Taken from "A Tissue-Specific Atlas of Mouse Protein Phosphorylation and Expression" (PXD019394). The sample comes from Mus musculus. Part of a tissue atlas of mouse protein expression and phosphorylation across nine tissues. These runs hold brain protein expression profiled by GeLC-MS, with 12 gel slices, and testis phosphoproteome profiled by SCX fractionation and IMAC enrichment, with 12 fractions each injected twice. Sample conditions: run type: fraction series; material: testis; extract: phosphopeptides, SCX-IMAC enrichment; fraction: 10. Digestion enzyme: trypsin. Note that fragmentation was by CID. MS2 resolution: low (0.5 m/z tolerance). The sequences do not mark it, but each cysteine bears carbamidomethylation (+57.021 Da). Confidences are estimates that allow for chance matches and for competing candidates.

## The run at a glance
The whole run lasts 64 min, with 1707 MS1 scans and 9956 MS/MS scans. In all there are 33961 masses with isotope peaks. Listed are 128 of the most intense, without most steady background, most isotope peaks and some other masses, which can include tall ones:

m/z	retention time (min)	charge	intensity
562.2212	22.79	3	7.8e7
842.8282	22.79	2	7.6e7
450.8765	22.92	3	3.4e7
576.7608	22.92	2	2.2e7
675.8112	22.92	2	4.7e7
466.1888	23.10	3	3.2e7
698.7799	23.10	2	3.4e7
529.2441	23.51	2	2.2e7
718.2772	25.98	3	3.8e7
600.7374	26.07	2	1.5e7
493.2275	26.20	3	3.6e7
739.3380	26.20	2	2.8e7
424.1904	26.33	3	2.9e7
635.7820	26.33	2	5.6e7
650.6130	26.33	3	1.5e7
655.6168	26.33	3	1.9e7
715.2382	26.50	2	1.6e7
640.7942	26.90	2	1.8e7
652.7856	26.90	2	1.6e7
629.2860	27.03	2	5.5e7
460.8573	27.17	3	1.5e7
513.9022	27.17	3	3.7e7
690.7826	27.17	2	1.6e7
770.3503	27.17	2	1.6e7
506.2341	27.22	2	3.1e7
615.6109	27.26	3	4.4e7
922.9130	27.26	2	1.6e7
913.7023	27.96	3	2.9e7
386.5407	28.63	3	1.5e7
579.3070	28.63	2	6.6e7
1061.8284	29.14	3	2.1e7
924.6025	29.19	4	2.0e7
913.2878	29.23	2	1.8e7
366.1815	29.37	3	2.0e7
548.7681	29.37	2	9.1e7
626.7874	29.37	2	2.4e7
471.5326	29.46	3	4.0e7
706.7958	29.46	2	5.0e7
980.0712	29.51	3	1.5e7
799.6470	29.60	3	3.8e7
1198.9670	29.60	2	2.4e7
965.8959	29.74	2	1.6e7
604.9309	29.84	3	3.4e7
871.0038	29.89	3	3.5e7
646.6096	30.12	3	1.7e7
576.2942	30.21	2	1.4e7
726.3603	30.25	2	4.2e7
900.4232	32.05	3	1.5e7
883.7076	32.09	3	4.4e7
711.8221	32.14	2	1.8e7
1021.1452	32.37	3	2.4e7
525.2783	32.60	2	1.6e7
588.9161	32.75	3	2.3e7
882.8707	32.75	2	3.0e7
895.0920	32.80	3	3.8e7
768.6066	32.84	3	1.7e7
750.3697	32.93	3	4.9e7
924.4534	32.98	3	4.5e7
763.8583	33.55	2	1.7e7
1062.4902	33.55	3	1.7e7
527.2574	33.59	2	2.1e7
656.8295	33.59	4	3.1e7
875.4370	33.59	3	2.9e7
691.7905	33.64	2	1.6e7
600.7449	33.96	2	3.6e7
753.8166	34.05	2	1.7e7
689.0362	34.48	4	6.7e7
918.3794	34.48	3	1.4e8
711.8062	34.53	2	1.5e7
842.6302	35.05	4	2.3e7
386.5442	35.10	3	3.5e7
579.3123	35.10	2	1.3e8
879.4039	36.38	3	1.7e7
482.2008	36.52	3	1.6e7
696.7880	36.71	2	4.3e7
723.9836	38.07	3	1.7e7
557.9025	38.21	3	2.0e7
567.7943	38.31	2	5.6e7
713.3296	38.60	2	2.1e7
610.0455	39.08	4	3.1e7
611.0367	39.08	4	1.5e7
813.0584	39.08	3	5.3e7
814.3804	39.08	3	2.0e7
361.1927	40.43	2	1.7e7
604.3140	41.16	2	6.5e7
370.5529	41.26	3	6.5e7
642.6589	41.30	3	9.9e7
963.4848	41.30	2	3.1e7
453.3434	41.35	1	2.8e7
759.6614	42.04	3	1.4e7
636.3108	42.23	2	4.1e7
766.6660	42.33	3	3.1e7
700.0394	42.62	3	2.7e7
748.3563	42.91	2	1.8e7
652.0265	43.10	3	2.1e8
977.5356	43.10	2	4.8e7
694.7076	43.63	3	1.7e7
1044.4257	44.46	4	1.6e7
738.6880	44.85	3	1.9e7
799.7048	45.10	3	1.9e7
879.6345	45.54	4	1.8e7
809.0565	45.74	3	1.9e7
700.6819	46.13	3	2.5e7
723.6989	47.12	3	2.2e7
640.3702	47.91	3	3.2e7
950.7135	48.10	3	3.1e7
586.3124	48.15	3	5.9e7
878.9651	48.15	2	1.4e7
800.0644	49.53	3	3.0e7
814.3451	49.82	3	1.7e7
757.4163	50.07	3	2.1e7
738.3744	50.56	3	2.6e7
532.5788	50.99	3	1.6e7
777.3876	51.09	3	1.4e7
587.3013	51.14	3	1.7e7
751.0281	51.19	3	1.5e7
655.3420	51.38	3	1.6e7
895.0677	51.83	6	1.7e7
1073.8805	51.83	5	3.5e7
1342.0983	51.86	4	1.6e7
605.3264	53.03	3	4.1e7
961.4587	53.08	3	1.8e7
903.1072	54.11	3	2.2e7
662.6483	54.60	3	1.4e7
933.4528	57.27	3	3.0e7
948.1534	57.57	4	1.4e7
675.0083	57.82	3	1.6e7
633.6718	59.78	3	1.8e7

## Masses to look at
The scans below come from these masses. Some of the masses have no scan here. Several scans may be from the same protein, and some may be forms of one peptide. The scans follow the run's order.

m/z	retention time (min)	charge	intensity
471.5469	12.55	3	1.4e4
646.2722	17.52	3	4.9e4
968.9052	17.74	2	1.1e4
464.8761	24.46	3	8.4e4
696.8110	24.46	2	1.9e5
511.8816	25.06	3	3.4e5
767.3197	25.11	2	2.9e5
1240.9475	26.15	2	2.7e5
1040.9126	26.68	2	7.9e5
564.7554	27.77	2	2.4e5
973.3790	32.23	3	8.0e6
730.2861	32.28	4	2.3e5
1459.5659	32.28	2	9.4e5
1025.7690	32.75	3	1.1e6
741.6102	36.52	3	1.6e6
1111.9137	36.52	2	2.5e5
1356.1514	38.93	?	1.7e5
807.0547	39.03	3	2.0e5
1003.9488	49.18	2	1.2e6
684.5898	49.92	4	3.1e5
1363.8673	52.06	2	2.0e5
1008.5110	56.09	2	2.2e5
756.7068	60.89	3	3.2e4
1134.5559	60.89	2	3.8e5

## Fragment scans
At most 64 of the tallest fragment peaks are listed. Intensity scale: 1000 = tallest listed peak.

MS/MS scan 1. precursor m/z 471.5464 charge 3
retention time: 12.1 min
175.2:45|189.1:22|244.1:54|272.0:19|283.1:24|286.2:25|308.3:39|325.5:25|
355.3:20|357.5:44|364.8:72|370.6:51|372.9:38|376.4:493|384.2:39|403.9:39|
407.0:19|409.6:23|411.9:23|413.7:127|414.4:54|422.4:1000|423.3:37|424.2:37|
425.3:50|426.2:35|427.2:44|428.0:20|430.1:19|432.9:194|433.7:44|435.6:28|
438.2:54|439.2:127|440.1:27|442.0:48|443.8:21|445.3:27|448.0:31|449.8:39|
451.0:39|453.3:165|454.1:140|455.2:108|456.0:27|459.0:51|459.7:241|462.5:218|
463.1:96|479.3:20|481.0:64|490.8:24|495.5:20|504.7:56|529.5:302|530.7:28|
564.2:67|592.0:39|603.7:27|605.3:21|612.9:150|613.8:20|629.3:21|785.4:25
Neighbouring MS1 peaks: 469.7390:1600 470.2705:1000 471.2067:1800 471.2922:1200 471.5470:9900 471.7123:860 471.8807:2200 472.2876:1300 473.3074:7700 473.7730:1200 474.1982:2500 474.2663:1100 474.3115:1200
What it could be:
#1 STS(ph)PTRGGGGSAAAR (probable)
Assignments: 376.4 = y(13)-H3PO4+++, 529.5 = y(12)++, 453.3 = b(4), 612.9 = y(13)++, 439.2 = precursor-H3PO4+++, 175.2 = y(1), 189.1 = b(2), 355.3 = b(4)-H3PO4

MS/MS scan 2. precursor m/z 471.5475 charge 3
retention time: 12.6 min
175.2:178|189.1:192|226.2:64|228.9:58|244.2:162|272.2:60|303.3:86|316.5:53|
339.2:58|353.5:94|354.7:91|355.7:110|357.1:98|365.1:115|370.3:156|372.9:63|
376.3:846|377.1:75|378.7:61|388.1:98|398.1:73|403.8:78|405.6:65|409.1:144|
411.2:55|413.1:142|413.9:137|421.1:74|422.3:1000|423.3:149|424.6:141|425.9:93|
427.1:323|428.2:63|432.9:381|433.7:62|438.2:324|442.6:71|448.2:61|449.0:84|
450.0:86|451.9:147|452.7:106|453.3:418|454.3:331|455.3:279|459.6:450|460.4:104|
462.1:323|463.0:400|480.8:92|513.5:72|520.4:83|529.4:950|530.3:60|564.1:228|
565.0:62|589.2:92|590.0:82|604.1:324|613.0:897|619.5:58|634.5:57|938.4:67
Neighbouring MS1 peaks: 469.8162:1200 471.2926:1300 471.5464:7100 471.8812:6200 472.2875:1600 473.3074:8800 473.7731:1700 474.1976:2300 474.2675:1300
The same precursor as scan 1. The peaks in common include scan 1's b(2), b(4), y(1), y(12)++ and y(13)++.
What it could be:
#1 STS(ph)PTRGGGGSAAAR (probable)
Assignments: 529.4 = y(12)++, 613.0 = y(13)++, 453.3 = b(4), 564.1 = y(13)-H3PO4++, 189.1 = b(2), 175.2 = y(1), 370.3 = y(4)-H2O, 409.1 = y(13)+++, 413.1 = b(8)++, 355.7 = b(6)++, 388.1 = y(4), 353.5 = y(12)+++, 480.8 = y(11)++, 589.2 = y(7), 520.4 = y(12)-H2O++, 403.8 = b(8)-H2O++, 421.1 = b(10)-H3PO4++, 513.5 = b(11)++, 938.4 = b(10)

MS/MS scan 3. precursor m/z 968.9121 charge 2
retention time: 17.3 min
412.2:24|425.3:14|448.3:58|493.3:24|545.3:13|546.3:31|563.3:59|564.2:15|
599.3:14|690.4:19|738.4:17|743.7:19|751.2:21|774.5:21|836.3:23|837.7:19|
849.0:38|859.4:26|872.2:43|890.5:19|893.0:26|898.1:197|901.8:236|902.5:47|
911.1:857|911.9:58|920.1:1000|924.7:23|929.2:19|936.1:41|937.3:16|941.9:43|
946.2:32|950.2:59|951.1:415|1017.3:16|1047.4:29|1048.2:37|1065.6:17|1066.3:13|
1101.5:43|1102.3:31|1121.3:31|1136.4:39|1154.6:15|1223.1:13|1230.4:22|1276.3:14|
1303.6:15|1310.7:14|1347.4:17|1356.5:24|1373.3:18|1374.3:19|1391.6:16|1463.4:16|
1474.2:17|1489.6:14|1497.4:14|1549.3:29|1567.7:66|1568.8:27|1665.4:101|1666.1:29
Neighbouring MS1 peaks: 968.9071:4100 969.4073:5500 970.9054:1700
What it could be:
#1 (pyro)-QAHKDSGETQASSSTS(ph)PR (uncertain)
#2 (pyro)-QAHKDSGETQASSS(ph)TSPR (outside chance)
#3 (pyro)-QAHKDSGETQAS(ph)SSTSPR (outside chance)
#4 (pyro)-QAHKDSGETQASS(ph)STSPR (outside chance)
Assignments for the leading candidate: 920.1 = precursor-H3PO4++, 1665.4 = b(16), 1567.7 = b(16)-H3PO4, 563.3 = b(5), 448.3 = b(4), 902.5 = y(9)-H3PO4, 872.2 = y(8), 1101.5 = y(10), 1136.4 = b(11), 1102.3 = y(10) iso1, 546.3 = b(5)-NH3, 1047.4 = b(10)-H2O, 1568.8 = b(16)-H3PO4 iso1, 1356.5 = y(13)-H2O, 836.3 = b(8), 1230.4 = y(11), 774.5 = y(8)-H3PO4, 1391.6 = y(14)-H3PO4, 564.2 = b(5) iso1

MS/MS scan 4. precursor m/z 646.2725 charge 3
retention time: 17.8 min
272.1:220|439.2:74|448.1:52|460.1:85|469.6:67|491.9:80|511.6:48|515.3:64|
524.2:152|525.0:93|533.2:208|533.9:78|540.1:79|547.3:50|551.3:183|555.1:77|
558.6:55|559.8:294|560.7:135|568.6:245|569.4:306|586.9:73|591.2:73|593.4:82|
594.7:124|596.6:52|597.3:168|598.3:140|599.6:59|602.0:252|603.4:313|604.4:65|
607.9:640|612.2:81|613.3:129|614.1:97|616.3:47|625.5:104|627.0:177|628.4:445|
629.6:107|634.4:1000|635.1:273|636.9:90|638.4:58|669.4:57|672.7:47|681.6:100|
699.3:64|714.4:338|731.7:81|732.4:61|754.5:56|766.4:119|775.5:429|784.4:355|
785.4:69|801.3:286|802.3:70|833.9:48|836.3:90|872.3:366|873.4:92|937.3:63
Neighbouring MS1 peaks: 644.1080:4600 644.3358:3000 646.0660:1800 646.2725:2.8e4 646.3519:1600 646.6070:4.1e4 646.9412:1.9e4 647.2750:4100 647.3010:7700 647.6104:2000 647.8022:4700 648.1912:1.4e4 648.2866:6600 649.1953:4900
What it could be:
#1 (pyro)-QAHKDSGETQASSSTS(ph)PR (probable)
Assignments: 872.3 = y(8), 784.4 = b(16)-H3PO4++, 714.4 = y(6), 603.4 = b(12)-H2O++ or y(17)-H2O+++, 559.8 = b(11)-H2O++, 801.3 = y(7), 568.6 = b(11)++, 272.1 = y(2), 533.2 = b(10)++, 551.3 = y(10)++, 627.0 = y(5), 524.2 = b(10)-H2O++, 873.4 = y(8) iso1, 836.3 = b(8), 460.1 = b(9)-H2O++, 612.2 = b(12)++, 439.2 = y(3), 802.3 = y(7) iso1, 699.3 = b(14)++, 937.3 = b(9), 448.1 = b(4), 616.3 = y(6)-H3PO4

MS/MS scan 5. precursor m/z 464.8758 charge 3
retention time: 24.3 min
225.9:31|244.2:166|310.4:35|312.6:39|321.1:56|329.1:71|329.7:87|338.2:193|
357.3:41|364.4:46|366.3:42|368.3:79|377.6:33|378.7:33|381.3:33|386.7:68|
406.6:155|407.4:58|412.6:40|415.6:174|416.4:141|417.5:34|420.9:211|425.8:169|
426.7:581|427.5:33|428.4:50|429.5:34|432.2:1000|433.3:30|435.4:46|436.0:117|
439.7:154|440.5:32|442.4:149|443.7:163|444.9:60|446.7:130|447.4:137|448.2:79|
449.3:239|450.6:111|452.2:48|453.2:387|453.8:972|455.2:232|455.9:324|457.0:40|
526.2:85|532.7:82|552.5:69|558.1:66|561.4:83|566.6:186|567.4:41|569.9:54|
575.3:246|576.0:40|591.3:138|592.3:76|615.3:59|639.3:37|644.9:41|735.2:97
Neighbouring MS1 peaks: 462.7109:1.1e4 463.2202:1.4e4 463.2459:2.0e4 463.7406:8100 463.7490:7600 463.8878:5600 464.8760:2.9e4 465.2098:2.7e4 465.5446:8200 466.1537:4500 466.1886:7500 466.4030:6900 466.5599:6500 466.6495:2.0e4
What it could be:
#1 DKENGNNS(ph)PLPK (secure)
Assignments: 432.2 = precursor-H3PO4+++, 453.8 = y(8)++, 426.7 = y(11)+++, 575.3 = b(10)++ or y(10)++, 244.2 = y(2) or b(2), 735.2 = y(6), 329.7 = b(6)++, 368.3 = y(6)++, 357.3 = y(3), 639.3 = y(11)++

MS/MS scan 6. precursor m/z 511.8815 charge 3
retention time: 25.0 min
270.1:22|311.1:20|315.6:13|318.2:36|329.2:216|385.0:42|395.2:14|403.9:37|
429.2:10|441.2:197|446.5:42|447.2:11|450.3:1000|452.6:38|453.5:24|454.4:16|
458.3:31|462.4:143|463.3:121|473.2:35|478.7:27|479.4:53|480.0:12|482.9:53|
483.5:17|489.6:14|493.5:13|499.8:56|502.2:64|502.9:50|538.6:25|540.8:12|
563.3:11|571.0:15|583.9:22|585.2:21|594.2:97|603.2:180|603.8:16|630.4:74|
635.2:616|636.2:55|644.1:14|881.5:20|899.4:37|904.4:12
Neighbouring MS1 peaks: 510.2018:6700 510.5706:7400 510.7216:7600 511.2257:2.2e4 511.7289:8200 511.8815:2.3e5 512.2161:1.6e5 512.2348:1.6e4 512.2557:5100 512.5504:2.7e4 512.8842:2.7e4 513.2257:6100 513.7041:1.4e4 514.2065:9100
What it could be:
#1 RAT(ph)PEPGDDGEPGR (probable)
Assignments: 450.3 = y(9)++, 635.2 = b(5), 329.2 = y(3), 441.2 = y(4)-NH3 or y(9)-H2O++, 603.2 = b(11)++ or b(12)-H3PO4++, 594.2 = b(11)-H2O++, 630.4 = y(6), 636.2 = b(5) iso1, 403.9 = b(8)-H3PO4++, 899.4 = y(9), 458.3 = y(4), 904.4 = b(8)

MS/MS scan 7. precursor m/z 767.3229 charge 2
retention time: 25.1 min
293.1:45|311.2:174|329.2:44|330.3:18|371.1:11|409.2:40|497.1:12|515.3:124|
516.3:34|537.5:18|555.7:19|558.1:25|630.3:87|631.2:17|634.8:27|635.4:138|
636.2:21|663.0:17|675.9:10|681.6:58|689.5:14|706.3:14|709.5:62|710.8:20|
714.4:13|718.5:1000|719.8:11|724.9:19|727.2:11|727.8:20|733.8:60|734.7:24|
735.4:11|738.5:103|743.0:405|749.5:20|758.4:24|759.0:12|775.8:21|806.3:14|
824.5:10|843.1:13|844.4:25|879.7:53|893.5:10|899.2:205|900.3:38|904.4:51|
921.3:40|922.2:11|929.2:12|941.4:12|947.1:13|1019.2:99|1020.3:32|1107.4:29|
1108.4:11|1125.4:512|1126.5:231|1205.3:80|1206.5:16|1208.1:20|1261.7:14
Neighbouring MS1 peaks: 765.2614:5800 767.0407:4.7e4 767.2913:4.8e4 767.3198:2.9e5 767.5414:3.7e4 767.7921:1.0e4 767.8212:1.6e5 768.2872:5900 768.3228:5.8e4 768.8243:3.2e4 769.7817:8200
Same neutral mass as scan 6, in a different charge state and at about the same time. The peaks in common include scan 6's b(5), b(8), y(3), y(6) and y(9).
What it could be:
#1 RAT(ph)PEPGDDGEPGR (secure)
Assignments: 718.5 = precursor-H3PO4++, 1125.4 = y(11), 1126.5 = y(11) iso1, 899.2 = y(9), 311.2 = b(3)-H3PO4 or y(3)-H2O, 635.4 = b(5), 515.3 = y(5), 1019.2 = b(9), 630.3 = y(6), 1205.3 = b(11), 904.4 = b(8), 329.2 = y(3), 921.3 = b(9)-H3PO4, 409.2 = b(3), 900.3 = y(9) iso1, 516.3 = y(5) iso1, 1020.3 = b(9) iso1, 758.4 = precursor-H2O++, 636.2 = b(5) iso1, 537.5 = b(5)-H3PO4, 631.2 = y(6) iso1, 1206.5 = b(11) iso1, 1261.7 = b(13)-H3PO4, 922.2 = b(9)-H3PO4 iso1

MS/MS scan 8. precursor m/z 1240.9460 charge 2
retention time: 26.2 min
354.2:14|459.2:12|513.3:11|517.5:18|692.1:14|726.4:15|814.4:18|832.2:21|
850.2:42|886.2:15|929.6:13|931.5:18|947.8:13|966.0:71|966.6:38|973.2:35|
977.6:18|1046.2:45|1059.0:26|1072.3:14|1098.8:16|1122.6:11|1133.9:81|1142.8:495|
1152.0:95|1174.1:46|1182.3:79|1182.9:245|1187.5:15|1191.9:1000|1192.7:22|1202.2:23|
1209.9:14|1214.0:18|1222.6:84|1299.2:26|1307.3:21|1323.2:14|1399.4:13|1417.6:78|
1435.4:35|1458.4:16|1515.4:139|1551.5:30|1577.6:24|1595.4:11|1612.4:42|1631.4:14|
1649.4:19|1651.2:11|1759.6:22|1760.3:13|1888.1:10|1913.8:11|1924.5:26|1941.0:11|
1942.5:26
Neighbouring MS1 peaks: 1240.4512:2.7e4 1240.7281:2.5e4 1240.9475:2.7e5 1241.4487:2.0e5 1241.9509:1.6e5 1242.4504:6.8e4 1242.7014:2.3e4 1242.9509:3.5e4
What it could be: none found

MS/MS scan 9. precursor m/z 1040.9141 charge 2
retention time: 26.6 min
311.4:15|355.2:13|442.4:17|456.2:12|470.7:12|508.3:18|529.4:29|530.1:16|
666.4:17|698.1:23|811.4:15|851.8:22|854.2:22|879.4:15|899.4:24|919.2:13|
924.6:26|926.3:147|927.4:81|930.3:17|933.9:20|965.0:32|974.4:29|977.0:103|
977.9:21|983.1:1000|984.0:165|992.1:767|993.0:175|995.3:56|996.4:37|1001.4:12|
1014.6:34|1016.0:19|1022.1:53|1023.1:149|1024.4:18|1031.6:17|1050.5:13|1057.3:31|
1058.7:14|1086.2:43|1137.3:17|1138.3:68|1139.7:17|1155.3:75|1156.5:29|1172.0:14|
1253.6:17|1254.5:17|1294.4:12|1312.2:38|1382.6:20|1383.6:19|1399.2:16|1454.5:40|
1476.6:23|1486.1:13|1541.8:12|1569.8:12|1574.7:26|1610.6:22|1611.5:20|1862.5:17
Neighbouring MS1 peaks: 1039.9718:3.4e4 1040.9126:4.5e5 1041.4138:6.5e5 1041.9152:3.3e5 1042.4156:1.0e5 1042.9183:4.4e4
What it could be:
#1 KSYESSEDCPEAASS(ph)PTR (favoured)
#2 KSYESSEDCPEAASSPT(ph)R (outside chance)
Assignments for the leading candidate: 992.1 = precursor-H3PO4++, 926.3 = b(8), 977.0 = y(17)++, 927.4 = b(8) iso1, 1138.3 = y(10)-NH3, 995.3 = y(9), 1086.2 = b(9), 1454.5 = b(13), 1312.2 = b(11), 996.4 = y(9) iso1, 1057.3 = y(10)-H3PO4, 698.1 = y(6), 851.8 = y(15)++, 1610.6 = b(15)-H3PO4, 854.2 = b(16)-H3PO4++, 1611.5 = b(15)-H3PO4 iso1

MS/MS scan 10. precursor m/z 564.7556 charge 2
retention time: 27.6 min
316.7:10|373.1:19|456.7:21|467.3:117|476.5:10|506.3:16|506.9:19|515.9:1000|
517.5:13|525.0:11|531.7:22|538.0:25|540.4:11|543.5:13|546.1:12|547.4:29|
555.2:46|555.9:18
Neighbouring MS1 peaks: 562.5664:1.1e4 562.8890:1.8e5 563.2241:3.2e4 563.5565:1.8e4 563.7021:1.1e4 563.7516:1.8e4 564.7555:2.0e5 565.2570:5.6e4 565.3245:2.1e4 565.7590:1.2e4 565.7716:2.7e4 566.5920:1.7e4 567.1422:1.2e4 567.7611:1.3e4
What it could be:
#1 SES(ph)LRVSDR (favoured)
#2 S(ph)ESLRVSDR (outside chance)
Assignments for the leading candidate: 515.9 = precursor-H3PO4++, 555.2 = b(5)-H3PO4, 456.7 = y(7)++

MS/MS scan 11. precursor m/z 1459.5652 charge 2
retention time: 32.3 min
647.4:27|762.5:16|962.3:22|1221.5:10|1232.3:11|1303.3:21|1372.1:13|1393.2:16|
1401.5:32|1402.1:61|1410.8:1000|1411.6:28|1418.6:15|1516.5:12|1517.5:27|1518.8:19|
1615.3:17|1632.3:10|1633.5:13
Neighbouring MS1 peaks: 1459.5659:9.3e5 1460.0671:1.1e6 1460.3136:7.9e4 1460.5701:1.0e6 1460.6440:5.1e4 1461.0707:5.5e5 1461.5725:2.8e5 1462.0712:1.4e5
What it could be:
#1 VEEEQEADEEDVS(ph)EEEAEDREGASK (probable)
Assignments: 1410.8 = precursor-H3PO4++, 647.4 = y(6), 1517.5 = y(14)-H3PO4, 962.3 = y(9), 1303.3 = b(11), 1418.6 = y(13)-H3PO4

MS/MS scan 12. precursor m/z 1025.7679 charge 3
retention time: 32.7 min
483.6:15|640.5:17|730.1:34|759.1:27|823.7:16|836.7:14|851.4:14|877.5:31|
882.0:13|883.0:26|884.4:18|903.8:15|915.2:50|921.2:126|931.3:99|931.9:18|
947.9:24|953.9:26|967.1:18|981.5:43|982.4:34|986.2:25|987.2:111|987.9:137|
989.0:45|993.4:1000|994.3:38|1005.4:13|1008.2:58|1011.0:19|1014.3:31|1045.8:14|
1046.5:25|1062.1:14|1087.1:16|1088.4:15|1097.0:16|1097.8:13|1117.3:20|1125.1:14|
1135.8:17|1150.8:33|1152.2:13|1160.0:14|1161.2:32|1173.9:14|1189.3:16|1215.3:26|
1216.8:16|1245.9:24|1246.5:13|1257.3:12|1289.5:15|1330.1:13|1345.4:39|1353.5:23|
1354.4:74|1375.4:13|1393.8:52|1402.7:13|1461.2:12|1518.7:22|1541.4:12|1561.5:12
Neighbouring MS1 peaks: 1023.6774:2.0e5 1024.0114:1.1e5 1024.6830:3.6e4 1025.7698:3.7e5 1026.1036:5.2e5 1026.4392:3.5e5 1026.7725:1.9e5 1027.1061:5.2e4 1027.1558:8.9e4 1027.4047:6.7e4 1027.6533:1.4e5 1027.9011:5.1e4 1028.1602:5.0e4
What it could be:
#1 TDDS(ph)QEKTDDSQETQDSQKVELSEPR (uncertain)
#2 T(ph)DDSQEKTDDSQETQDSQKVELSEPR (outside chance)
#3 TDDSQEKT(ph)DDSQETQDSQKVELSEPR (outside chance)
Assignments for the leading candidate: 993.4 = precursor-H3PO4+++, 921.2 = y(24)-H3PO4+++, 987.2 = b(17)-H2O++, 931.3 = y(16)++, 1393.8 = b(24)-H2O++, 759.1 = y(13)++, 953.9 = y(24)+++, 1215.3 = b(10), 1245.9 = b(22)-H3PO4++, 1353.5 = b(24)-H3PO4++, 1117.3 = b(10)-H3PO4

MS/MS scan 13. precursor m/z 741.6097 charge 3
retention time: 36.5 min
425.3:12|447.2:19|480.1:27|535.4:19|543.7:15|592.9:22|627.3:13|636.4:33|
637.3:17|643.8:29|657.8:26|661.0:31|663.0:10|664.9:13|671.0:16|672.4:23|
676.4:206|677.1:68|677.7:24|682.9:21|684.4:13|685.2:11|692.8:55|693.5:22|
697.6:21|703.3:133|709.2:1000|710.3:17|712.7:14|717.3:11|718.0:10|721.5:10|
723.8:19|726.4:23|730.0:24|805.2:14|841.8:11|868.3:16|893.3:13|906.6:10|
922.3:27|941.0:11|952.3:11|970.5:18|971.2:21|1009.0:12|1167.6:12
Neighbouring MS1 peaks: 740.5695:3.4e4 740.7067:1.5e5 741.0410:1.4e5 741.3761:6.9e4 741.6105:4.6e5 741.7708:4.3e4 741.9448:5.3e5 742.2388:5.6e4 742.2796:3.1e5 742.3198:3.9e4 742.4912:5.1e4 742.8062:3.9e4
What it could be:
#1 HQQES(ph)DFSGAYS(ph)DADLHR (probable)
Assignments: 709.2 = precursor-H3PO4+++, 636.4 = y(11)++, 661.0 = y(12)-H3PO4++, 480.1 = y(8)-H3PO4++, 726.4 = y(6), 592.9 = y(10)++

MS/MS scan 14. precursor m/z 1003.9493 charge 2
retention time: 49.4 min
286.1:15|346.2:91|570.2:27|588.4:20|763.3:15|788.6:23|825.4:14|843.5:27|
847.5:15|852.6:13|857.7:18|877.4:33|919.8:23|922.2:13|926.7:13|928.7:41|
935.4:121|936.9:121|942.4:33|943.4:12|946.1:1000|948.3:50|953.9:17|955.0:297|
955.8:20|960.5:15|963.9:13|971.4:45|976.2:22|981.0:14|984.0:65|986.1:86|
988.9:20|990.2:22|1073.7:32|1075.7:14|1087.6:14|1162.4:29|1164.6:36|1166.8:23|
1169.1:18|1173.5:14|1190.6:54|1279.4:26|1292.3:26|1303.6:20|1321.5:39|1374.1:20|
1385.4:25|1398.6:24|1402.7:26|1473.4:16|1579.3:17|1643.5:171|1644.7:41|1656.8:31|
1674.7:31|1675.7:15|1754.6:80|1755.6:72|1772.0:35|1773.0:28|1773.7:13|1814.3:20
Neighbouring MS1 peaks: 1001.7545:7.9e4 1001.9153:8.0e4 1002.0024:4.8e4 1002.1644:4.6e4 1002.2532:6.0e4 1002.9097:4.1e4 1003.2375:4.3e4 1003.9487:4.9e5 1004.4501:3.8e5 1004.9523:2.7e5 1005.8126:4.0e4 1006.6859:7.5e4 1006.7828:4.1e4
What it could be:
#1 HPEGIVSEVEMLS(ph)SQER (uncertain)
#2 HPEGIVSEVEMLSS(ph)QER (uncertain)
Assignments for the leading candidate: 955.0 = precursor-H3PO4++, 1643.5 = y(14), 935.4 = y(16)++, 346.2 = b(3)-H2O, 1754.6 = y(15)-H2O, 1190.6 = b(11)-H2O, 948.3 = b(9), 1321.5 = b(12), 1772.0 = y(16)-H3PO4, 1674.7 = y(15)-H3PO4, 1773.0 = y(16)-H3PO4 iso1, 1303.6 = b(12)-H2O, 1675.7 = y(15)-H3PO4 iso1

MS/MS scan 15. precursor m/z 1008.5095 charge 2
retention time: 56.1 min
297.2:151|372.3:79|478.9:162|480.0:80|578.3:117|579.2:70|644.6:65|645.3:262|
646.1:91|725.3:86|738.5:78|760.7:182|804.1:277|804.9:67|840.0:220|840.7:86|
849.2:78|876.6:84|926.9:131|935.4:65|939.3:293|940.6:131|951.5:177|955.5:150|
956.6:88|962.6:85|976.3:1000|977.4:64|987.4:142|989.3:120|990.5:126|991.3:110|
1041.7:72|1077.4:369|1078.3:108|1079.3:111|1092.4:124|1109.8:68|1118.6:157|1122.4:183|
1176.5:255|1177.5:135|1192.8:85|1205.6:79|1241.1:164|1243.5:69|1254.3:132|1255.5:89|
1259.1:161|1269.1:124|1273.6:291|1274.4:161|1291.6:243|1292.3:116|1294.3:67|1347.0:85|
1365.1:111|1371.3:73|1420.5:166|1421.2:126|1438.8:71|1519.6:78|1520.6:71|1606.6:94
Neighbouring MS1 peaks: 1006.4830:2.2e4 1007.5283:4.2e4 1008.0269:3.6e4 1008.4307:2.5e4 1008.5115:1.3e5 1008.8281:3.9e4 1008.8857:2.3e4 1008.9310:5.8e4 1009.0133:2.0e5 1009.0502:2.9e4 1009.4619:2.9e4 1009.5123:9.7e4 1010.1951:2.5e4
What it could be:
#1 (pyro)-QGQLSVEDVTTMVLCKPK (secure)
Assignments: 976.3 = y(8), 1077.4 = y(9), 939.3 = b(9), 804.1 = y(14)++, 645.3 = y(5), 1176.5 = y(10), 1291.6 = y(11), 840.0 = b(8), 1420.5 = y(12), 478.9 = b(5)-H2O, 297.2 = b(3), 1177.5 = y(10) iso1, 1254.3 = b(12)-H2O, 578.3 = b(6)-H2O, 1078.3 = y(9) iso1, 1606.6 = y(14), 646.1 = y(5) iso1, 725.3 = b(7), 372.3 = y(3), 1519.6 = y(13), 1371.3 = b(13), 1520.6 = y(13) iso1, 935.4 = b(17)++, 977.4 = y(8) iso1

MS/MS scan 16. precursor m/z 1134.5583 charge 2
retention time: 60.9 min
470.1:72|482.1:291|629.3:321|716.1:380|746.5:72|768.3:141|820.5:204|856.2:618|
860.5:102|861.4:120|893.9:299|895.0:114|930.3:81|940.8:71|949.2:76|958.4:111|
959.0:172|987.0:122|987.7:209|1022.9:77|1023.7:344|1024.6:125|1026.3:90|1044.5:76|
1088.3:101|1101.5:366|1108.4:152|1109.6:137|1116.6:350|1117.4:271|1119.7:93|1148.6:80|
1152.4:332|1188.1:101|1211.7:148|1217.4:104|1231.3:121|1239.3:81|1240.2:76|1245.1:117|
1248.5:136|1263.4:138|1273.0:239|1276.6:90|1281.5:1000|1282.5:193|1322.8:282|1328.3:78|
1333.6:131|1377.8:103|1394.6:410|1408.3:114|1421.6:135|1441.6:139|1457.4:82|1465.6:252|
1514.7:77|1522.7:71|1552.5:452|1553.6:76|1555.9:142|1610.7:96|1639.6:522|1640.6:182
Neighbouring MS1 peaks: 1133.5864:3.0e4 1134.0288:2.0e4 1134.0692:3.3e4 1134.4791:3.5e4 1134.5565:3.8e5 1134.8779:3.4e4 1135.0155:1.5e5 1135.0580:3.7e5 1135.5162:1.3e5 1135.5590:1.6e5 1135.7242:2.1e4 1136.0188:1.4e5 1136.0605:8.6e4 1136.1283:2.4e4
What it could be:
#1 (pyro)-QLQEFSSAIEEYNSALAEKK (secure)
Assignments: 1281.5 = y(11), 856.2 = b(8)-H2O, 1639.6 = y(15), 1552.5 = y(14), 1394.6 = y(12), 716.1 = b(6), 1116.6 = b(10), 1023.7 = y(9), 1152.4 = y(10), 629.3 = b(5), 893.9 = y(16)++, 482.1 = b(4), 1117.4 = b(10) iso1, 1465.6 = y(13), 820.5 = y(15)++, 1282.5 = y(11) iso1, 1640.6 = y(15) iso1, 1263.4 = y(11)-H2O, 1024.6 = y(9) iso1, 1408.3 = b(12), 958.4 = y(17)++, 860.5 = y(8), 1022.9 = y(18)++, 1553.6 = y(14) iso1, 746.5 = y(7), 1522.7 = b(13)

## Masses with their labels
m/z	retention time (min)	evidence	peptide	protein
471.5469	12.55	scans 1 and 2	STS(ph)PTRGGGGSAAAR	Fam117b
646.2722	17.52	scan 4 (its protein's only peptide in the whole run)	(pyro)-QAHKDSGETQASSSTS(ph)PR	Nhej1 (rests on one peptide)
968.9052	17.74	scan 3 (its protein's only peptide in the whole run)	(pyro)-QAHKDSGETQASSSTS(ph)PR (site uncertain)	Nhej1 (rests on one peptide)
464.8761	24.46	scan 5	DKENGNNS(ph)PLPK	Fam117b
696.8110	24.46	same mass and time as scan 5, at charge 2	DKENGNNS(ph)PLPK	Fam117b
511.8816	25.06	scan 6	RAT(ph)PEPGDDGEPGR	Arhgef1 (or a close relative)
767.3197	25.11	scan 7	RAT(ph)PEPGDDGEPGR	Arhgef1 (or a close relative)
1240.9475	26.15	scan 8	unknown	-
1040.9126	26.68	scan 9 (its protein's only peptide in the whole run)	KSYESSEDCPEAASS(ph)PTR (site uncertain)	Alkbh5 (rests on one peptide)
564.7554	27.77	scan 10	SES(ph)LRVSDR (site uncertain)	Arhgef1 (or a close relative)
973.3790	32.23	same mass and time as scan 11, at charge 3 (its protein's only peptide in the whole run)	VEEEQEADEEDVS(ph)EEEAEDREGASK	Tmx1 (rests on one peptide)
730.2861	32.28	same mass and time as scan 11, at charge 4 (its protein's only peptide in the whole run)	VEEEQEADEEDVS(ph)EEEAEDREGASK	Tmx1 (rests on one peptide)
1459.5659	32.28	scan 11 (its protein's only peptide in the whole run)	VEEEQEADEEDVS(ph)EEEAEDREGASK	Tmx1 (rests on one peptide)
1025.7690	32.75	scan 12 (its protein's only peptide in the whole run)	TDDS(ph)QEKTDDSQETQDSQKVELSEPR (site uncertain)	Mcm3 (rests on one peptide)
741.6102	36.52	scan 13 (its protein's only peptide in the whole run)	HQQES(ph)DFSGAYS(ph)DADLHR	Usp42 (rests on one peptide)
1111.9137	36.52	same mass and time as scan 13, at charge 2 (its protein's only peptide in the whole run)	HQQES(ph)DFSGAYS(ph)DADLHR	Usp42 (rests on one peptide)
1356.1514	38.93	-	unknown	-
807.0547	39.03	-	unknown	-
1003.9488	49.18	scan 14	HPEGIVSEVEMLS(ph)SQER (site uncertain)	Akap12
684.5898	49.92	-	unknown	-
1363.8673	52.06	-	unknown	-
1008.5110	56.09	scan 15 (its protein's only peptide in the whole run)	(pyro)-QGQLSVEDVTTMVLCKPK	Bbip1 (rests on one peptide)
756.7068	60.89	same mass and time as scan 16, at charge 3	(pyro)-QLQEFSSAIEEYNSALAEKK	Zw10
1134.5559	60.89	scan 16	(pyro)-QLQEFSSAIEEYNSALAEKK	Zw10

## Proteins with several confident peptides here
- Scans 1, 2 and 5: 2 peptides of Protein FAM117B (Fam117b, Q3U3E2). These scans cover residues 86-100 and 437-448 of its 584 residues.
- Scans 6, 7 and 10: 2 peptides of Isoform 5 of Rho guanine nucleotide exchange factor 1 (Arhgef1, Q61210-5). These scans cover residues 384-392 and 430-443 of its 979 residues. Each could also come from a close relative.